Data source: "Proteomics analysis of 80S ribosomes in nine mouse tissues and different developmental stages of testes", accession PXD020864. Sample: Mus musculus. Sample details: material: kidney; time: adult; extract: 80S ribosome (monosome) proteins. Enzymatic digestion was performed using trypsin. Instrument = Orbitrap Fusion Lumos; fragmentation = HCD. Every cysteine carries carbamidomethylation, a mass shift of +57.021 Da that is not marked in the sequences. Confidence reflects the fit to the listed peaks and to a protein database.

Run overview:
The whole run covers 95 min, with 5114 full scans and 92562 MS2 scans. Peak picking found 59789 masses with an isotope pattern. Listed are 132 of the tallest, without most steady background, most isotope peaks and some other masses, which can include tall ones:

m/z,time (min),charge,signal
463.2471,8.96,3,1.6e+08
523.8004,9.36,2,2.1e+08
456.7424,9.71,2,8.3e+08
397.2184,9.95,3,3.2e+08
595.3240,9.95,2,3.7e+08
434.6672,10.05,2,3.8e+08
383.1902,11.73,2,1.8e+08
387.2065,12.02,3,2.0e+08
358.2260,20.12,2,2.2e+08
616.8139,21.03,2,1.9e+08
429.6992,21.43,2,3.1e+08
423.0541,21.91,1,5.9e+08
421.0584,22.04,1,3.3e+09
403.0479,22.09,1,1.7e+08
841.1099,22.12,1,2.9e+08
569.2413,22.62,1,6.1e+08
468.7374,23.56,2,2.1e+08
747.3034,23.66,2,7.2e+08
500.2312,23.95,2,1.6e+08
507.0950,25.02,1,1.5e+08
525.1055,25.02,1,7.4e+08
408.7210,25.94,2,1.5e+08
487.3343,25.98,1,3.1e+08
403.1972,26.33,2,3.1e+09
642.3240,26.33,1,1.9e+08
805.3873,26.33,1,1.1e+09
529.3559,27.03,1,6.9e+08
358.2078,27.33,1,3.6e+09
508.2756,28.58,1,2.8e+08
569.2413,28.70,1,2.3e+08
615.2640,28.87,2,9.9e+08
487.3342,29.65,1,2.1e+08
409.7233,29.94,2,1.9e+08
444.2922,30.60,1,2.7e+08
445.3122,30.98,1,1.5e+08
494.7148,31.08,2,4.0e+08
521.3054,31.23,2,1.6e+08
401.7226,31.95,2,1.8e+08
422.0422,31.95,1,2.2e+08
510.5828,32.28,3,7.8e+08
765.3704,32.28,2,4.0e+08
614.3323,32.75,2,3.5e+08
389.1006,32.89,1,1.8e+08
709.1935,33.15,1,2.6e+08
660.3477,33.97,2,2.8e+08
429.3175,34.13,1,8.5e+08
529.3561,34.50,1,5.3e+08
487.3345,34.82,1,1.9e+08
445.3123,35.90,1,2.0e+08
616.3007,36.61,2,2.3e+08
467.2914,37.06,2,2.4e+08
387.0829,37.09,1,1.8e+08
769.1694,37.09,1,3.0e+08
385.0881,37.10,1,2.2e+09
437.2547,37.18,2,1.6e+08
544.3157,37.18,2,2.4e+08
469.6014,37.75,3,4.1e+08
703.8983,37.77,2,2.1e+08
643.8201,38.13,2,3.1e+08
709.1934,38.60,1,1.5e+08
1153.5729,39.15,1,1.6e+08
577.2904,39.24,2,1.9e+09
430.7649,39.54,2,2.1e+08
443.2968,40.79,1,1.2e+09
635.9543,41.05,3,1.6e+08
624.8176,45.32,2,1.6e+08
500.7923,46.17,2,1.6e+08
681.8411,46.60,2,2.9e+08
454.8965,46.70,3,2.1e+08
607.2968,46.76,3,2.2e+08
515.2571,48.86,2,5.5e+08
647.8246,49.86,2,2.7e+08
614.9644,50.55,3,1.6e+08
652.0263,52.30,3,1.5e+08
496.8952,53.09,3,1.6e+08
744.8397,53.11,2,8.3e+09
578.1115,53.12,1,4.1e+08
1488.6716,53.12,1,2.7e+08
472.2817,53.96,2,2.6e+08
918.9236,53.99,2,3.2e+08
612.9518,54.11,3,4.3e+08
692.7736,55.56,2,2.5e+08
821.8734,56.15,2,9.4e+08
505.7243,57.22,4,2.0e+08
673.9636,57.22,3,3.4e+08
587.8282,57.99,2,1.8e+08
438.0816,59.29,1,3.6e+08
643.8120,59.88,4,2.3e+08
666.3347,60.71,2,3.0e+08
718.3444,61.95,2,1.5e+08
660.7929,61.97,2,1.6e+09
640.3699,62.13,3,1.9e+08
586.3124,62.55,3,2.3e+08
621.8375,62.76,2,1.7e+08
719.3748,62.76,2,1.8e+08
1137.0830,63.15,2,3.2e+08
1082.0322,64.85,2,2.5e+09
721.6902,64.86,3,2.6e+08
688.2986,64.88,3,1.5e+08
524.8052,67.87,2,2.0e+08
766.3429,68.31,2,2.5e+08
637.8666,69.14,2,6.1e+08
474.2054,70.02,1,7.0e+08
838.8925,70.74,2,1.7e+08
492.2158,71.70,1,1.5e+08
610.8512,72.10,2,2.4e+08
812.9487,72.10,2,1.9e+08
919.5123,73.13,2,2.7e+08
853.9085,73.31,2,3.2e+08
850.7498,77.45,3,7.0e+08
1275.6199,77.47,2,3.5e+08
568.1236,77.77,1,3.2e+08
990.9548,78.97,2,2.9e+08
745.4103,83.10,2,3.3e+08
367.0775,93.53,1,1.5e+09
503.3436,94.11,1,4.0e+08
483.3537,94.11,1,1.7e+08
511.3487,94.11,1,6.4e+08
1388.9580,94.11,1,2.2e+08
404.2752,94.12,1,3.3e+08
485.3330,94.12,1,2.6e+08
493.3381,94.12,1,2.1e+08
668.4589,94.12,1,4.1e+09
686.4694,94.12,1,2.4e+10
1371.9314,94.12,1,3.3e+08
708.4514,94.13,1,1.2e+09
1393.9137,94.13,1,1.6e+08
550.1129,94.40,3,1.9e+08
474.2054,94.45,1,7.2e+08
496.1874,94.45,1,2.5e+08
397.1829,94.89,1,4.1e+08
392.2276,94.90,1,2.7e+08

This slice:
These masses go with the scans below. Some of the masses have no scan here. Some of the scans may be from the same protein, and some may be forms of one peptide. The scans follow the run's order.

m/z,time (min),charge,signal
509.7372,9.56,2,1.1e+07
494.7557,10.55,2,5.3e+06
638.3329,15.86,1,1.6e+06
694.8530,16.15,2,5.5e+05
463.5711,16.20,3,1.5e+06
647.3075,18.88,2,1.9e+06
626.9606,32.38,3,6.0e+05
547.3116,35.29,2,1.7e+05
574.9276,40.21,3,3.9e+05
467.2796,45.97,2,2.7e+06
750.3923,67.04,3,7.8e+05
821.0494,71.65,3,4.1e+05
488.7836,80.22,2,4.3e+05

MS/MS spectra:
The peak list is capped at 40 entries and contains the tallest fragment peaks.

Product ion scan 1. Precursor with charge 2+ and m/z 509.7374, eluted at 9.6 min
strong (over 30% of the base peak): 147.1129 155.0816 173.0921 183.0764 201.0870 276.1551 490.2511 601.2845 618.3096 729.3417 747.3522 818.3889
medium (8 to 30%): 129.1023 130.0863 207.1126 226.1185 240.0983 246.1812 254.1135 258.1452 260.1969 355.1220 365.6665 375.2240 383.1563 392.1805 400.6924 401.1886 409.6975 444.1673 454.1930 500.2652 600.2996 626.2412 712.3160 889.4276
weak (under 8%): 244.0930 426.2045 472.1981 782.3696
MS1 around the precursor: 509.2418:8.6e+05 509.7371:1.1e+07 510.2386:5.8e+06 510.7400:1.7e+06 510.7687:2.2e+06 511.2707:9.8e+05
Explained peaks: {"129.1023": "y_1-H2O", "130.0863": "y_1-NH3", "147.1129": "y_1", "173.0921": "a_2", "183.0764": "b_2-H2O", "201.0870": "b_2", "244.0930": "QD internal", "254.1135": "b_3-H2O", "258.1452": "y_2-H2O", "276.1551": "y_2", "365.6665": "y_6-NH3(2+)", "375.2240": "y_3", "383.1563": "b_4-H2O", "400.6924": "y_7-H2O(2+)", "401.1886": "y_7-NH3(2+)", "409.6975": "y_7(2+)", "490.2511": "y_4", "600.2996": "y_5-H2O", "601.2845": "y_5-NH3", "618.3096": "y_5", "626.2412": "b_6-H2O", "729.3417": "y_6-H2O", "747.3522": "y_6", "818.3889": "y_7", "889.4276": "y_8"}
Sequence: EAAEQDVEK (confidence 99%)
Source protein: Large ribosomal subunit protein eL13 (Rpl13, P47963)

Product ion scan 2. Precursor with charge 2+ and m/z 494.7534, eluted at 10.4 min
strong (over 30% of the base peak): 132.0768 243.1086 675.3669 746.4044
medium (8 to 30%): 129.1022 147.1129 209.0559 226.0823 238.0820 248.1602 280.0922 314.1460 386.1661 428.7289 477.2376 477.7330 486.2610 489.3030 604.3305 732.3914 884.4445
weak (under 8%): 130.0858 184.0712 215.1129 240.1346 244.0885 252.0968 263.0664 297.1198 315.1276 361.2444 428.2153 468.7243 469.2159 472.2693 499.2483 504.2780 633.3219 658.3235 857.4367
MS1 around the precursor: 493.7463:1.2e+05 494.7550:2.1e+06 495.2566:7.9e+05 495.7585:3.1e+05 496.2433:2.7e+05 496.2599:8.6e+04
Explained peaks: {"129.1022": "y_1-H2O", "130.0858": "y_1-NH3", "147.1129": "y_1", "215.1129": "a_2", "226.0823": "b_2-NH3", "243.1086": "b_2", "248.1602": "y_2", "297.1198": "b_3-NH3", "314.1460": "b_3", "315.1276": "ADQ internal", "361.2444": "y_3", "386.1661": "QAAD internal", "428.2153": "ADQI internal", "428.7289": "y_8-H2O(2+)", "489.3030": "y_4", "604.3305": "y_5", "675.3669": "y_6", "746.4044": "y_7", "857.4367": "y_8-NH3"}
Sequence: NQAADQITK (confidence 99%)
Source protein: Succinate--CoA ligase [GDP-forming] subunit beta, mitochondrial (Suclg2, Q9Z2I8)

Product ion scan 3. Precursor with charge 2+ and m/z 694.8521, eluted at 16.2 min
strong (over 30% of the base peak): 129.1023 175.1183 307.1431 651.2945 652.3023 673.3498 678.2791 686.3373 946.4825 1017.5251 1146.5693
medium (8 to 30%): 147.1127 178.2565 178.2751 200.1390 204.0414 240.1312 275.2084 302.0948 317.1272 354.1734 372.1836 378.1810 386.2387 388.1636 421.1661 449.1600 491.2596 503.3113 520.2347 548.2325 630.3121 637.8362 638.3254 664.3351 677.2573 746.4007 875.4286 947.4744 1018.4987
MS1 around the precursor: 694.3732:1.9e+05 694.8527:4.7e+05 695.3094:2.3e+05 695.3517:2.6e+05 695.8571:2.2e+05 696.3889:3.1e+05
Explained peaks: {"129.1023": "y_1-H2O", "147.1127": "y_1", "275.2084": "y_2", "354.1734": "b_3-H2O", "372.1836": "b_3", "386.2387": "y_3-H2O", "503.3113": "y_4", "637.8362": "y_11(2+)", "686.3373": "precursor-NH3(2+)", "746.4007": "y_6", "946.4825": "y_8", "1017.5251": "y_9", "1146.5693": "y_10"}
Sequence: [Carbamyl]-AKEAAEQDVEKK (confidence 85%); alternatively another sequence or form (confidence 15%)
Source protein: Large ribosomal subunit protein eL13 (Rpl13, P47963)

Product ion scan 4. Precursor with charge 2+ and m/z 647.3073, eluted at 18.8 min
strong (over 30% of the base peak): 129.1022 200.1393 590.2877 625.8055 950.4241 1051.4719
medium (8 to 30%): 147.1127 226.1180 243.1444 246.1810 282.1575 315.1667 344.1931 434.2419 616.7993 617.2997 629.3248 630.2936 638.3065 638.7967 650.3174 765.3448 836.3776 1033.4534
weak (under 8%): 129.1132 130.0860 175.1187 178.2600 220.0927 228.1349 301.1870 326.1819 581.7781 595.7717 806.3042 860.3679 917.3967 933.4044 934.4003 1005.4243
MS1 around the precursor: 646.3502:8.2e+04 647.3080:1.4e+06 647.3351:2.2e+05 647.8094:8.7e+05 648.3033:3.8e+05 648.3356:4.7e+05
Explained peaks: {"129.1022": "y_1-H2O", "130.0860": "y_1-NH3", "147.1127": "y_1", "246.1810": "y_2", "434.2419": "y_4", "638.3065": "precursor-H2O(2+)", "638.7967": "precursor-NH3(2+)", "650.3174": "y_6", "917.3967": "b_8"}
Sequence: ICQLESEGMVK (confidence 90%)
Source protein: Nesprin-3 (Syne3, Q4FZC9)

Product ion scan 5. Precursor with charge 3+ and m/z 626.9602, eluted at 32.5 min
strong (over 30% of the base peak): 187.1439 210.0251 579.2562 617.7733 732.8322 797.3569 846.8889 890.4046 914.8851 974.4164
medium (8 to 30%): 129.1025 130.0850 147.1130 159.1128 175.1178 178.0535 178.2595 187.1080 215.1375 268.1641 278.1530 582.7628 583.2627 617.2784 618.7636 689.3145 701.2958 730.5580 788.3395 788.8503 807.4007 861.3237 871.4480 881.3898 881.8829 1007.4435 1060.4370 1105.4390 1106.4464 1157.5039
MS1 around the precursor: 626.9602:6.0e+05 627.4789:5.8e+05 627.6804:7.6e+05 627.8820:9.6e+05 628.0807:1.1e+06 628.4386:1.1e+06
Explained peaks: {"159.1128": "a_2", "175.1178": "y_1", "187.1080": "b_2", "268.1641": "b_3-H2O", "617.7733": "b_11(2+)", "689.3145": "y_10(2+)", "732.8322": "y_11(2+)", "788.3395": "y_12-H2O(2+)", "788.8503": "y_12-NH3(2+)", "797.3569": "y_12(2+)", "846.8889": "y_13(2+)", "881.3898": "y_14-H2O(2+)", "881.8829": "y_14-NH3(2+)", "890.4046": "y_14(2+)"}
Sequence: VSVESEESYSHWQRR (confidence 99%)
Source protein: Sulfite oxidase, mitochondrial (Suox, Q8R086)

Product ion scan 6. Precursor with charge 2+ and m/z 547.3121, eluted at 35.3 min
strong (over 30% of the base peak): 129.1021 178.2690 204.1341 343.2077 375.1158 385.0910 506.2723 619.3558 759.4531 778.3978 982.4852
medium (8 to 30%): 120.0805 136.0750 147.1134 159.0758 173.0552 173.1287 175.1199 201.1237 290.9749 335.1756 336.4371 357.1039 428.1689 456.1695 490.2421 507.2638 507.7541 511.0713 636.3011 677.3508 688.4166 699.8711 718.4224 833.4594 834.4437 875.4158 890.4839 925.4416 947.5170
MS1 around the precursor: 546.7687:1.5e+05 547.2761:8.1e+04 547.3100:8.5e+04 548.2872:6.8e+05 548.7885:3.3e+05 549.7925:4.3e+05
Explained peaks: {"120.0805": "F immonium", "129.1021": "y_1-H2O", "147.1134": "y_1", "204.1341": "y_2", "335.1756": "y_3", "688.4166": "b_6", "759.4531": "b_7", "947.5170": "b_9"}
Sequence: RATVFLAMGK (confidence 80%); alternatively another sequence or form (confidence 20%)
Source protein: DnaJ homolog subfamily C member 3 (Dnajc3, Q91YW3), if the peptide is right
Further peaks fit a co-eluting peptide: DGSDVIYPAR/2 at m/z 546.77, with b_2 173.0552, y_1 175.1199, y_3 343.2077, b_4 375.1158, y_4 506.2723, y_5 619.3558, y_6 718.4224, y_7 833.4594

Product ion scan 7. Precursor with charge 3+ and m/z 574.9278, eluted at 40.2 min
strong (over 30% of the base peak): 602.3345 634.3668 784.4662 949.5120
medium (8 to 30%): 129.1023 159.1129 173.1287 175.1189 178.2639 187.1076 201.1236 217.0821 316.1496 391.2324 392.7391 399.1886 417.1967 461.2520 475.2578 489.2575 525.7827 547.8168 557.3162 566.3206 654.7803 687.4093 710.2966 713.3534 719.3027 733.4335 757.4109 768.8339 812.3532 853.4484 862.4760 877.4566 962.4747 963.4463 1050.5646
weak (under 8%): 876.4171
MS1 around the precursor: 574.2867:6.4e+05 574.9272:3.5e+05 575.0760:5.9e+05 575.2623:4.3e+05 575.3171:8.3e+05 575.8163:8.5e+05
Against scan 5, the neutral mass is about 156.10 Da lighter. Shared peaks include that scan's b_2 and y_1. Moved by the same mass, divided by the ion's charge: that scan's y_11(2+) to 654.7803 (y_10(2+) here), y_12(2+) to 719.3027 (y_11(2+) here), y_13(2+) to 768.8339 (y_12(2+) here), y_14(2+) to 812.3532 (y_13(2+) here).
Explained peaks: {"159.1129": "a_2", "175.1189": "y_1", "187.1076": "b_2", "316.1496": "SVE internal", "489.2575": "y_3", "654.7803": "y_10(2+)", "710.2966": "y_11-H2O(2+)", "713.3534": "y_5", "719.3027": "y_11(2+)", "768.8339": "y_12(2+)", "812.3532": "y_13(2+)", "876.4171": "y_6", "963.4463": "y_7"}
Sequence: VSVESEESYSHWQR (confidence 99%)
Source protein: Sulfite oxidase, mitochondrial (Suox, Q8R086)

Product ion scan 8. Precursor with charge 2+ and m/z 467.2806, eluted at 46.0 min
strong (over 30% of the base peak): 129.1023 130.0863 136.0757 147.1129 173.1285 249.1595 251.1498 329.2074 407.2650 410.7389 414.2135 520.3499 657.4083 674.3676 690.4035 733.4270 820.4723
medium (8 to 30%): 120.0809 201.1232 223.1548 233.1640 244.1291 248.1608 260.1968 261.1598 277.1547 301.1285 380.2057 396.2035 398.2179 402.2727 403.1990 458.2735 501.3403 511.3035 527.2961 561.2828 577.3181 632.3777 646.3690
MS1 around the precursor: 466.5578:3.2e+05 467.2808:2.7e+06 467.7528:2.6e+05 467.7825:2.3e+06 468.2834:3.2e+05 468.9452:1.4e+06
Explained peaks: {"120.0809": "F immonium", "129.1023": "y_1-H2O", "130.0863": "y_1-NH3", "136.0757": "Y immonium", "147.1129": "y_1", "223.1548": "HL-CO internal", "233.1640": "LF-CO internal", "249.1595": "a_2", "251.1498": "HL internal", "260.1968": "y_2", "261.1598": "LF internal", "277.1547": "b_2", "301.1285": "YH internal", "329.2074": "y_5(2+)", "396.2035": "b_3-H2O", "398.2179": "HLF internal", "407.2650": "y_3", "410.7389": "y_6(2+)", "414.2135": "b_3", "458.2735": "precursor-H2O(2+)", "511.3035": "HLFL internal", "520.3499": "y_4", "527.2961": "b_4", "561.2828": "YHLF internal", "646.3690": "a_5", "657.4083": "y_5", "674.3676": "b_5", "820.4723": "y_6"}
Sequence: LYHLFLK (confidence 99%)
Source protein: Succinate--CoA ligase [GDP-forming] subunit beta, mitochondrial (Suclg2, Q9Z2I8)

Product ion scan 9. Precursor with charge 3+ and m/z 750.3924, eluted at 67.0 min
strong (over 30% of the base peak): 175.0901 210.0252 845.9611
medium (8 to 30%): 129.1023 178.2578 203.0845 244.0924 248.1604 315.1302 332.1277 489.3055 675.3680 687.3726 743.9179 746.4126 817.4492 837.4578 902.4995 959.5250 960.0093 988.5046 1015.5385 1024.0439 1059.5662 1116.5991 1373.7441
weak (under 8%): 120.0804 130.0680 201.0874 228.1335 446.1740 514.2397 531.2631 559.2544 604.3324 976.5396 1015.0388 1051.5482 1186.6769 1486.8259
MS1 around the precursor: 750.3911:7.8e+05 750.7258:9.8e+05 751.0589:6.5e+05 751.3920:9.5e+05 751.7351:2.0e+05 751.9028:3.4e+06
Compared with scan 2, this peptide measures about 1260.66 Da heavier. The peaks in common include scan 2's y_2, y_4, y_5, y_6 and y_7.
Explained peaks: {"120.0804": "F immonium", "129.1023": "y_1-H2O", "175.0901": "a_2", "201.0874": "AE internal", "203.0845": "b_2", "228.1335": "NL internal", "244.0924": "EN internal", "248.1604": "y_2", "315.1302": "AEN internal", "332.1277": "b_3", "446.1740": "b_4", "489.3055": "y_4", "531.2631": "a_5", "559.2544": "b_5", "604.3324": "y_5", "675.3680": "y_6", "687.3726": "y_13(2+)", "743.9179": "y_14(2+)", "746.4126": "y_7", "817.4492": "y_15(2+)", "837.4578": "y_16-NH3(2+)", "845.9611": "y_16(2+)", "902.4995": "y_17(2+)", "959.5250": "y_18(2+)", "988.5046": "y_9", "1015.0388": "y_19-H2O(2+)", "1015.5385": "y_19-NH3(2+)", "1024.0439": "y_19(2+)", "1059.5662": "y_20(2+)", "1116.5991": "y_10", "1373.7441": "y_13", "1486.8259": "y_14"}
Sequence: MAENLGFLGSLKNQAADQITK (confidence 99%)
Source protein: Succinate--CoA ligase [GDP-forming] subunit beta, mitochondrial (Suclg2, Q9Z2I8)

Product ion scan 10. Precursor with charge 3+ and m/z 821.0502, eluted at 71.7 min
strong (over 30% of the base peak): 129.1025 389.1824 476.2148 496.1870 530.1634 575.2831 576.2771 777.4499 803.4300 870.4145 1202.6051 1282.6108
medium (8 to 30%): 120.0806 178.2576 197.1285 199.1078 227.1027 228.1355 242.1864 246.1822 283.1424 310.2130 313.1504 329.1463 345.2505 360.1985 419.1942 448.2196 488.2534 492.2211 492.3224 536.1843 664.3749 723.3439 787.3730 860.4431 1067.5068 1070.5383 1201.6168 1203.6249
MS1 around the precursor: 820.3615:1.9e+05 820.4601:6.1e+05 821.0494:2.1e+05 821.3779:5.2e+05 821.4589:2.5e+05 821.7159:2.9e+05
Explained peaks: {"120.0806": "F immonium", "199.1078": "b_2", "360.1985": "y_3", "576.2771": "y_5", "723.3439": "y_6", "787.3730": "b_14-H2O(2+)", "870.4145": "y_7", "1067.5068": "y_18(2+)", "1070.5383": "y_9", "1282.6108": "y_11"}
Sequence: TPEFEEFNGKPDSLFFTDGQR (confidence 90%)
Source protein: Anoctamin-6 (Ano6, Q6P9J9)

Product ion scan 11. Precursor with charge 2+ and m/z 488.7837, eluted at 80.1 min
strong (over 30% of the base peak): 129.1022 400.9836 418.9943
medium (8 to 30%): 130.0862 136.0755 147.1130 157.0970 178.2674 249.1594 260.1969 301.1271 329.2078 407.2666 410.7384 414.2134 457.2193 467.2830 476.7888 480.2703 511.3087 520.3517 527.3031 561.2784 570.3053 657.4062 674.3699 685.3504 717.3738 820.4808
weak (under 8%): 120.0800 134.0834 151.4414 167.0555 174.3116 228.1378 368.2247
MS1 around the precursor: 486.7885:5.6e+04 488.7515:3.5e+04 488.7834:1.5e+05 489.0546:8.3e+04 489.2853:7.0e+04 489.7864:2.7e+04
Relative to scan 8, this peptide measures about 43.01 Da heavier. The peaks in common include scan 8's y_1, y_2, y_3, y_4, y_5, y_5(2+), y_6 and y_6(2+). Moved by the same mass: that scan's b_3 to 457.2193, b_4 to 570.3053, b_5 to 717.3738.
Explained peaks: {"120.0800": "F immonium", "129.1022": "a_1", "130.0862": "y_1-NH3", "136.0755": "Y immonium", "147.1130": "y_1", "157.0970": "b_1", "260.1969": "y_2", "301.1271": "YH internal", "329.2078": "y_5(2+)", "407.2666": "y_3", "410.7384": "y_6(2+)", "414.2134": "YHL internal", "457.2193": "b_3", "480.2703": "precursor-NH3(2+)", "520.3517": "y_4", "561.2784": "YHLF internal", "570.3053": "b_4", "657.4062": "y_5", "717.3738": "b_5", "820.4808": "y_6"}
Sequence: [Carbamyl]-LYHLFLK (confidence 85%); alternatively another sequence or form (confidence 15%)
Source protein: Succinate--CoA ligase [GDP-forming] subunit beta, mitochondrial (Suclg2, Q9Z2I8)

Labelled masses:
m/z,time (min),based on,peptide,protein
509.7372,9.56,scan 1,EAAEQDVEK,Rpl13
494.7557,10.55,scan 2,NQAADQITK,Suclg2
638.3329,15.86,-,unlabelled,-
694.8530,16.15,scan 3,[Carbamyl]-AKEAAEQDVEKK,Rpl13
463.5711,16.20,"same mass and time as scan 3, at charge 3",[Carbamyl]-AKEAAEQDVEKK,Rpl13
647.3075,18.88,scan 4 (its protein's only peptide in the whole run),ICQLESEGMVK,Syne3 (rests on one peptide)
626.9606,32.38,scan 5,VSVESEESYSHWQRR,Suox
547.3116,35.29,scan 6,RATVFLAMGK (uncertain),"Dnajc3, if the peptide is right"
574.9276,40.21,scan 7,VSVESEESYSHWQR,Suox
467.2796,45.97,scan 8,LYHLFLK,Suclg2
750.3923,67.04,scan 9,MAENLGFLGSLKNQAADQITK,Suclg2
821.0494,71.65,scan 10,TPEFEEFNGKPDSLFFTDGQR,Ano6
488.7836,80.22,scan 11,[Carbamyl]-LYHLFLK,Suclg2

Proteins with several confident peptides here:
- Scans 1 and 3: 2 peptides of Large ribosomal subunit protein eL13 (Rpl13, P47963). These scans cover residues 199-210 of its 211 residues.
- Scans 2, 8, 9 and 11: 3 peptides of Succinate--CoA ligase [GDP-forming] subunit beta, mitochondrial (Suclg2, Q9Z2I8). These scans cover residues 208-235 of its 433 residues.
- Scans 5 and 7: 2 peptides of Sulfite oxidase, mitochondrial (Suox, Q8R086). These scans cover residues 385-399 of its 546 residues.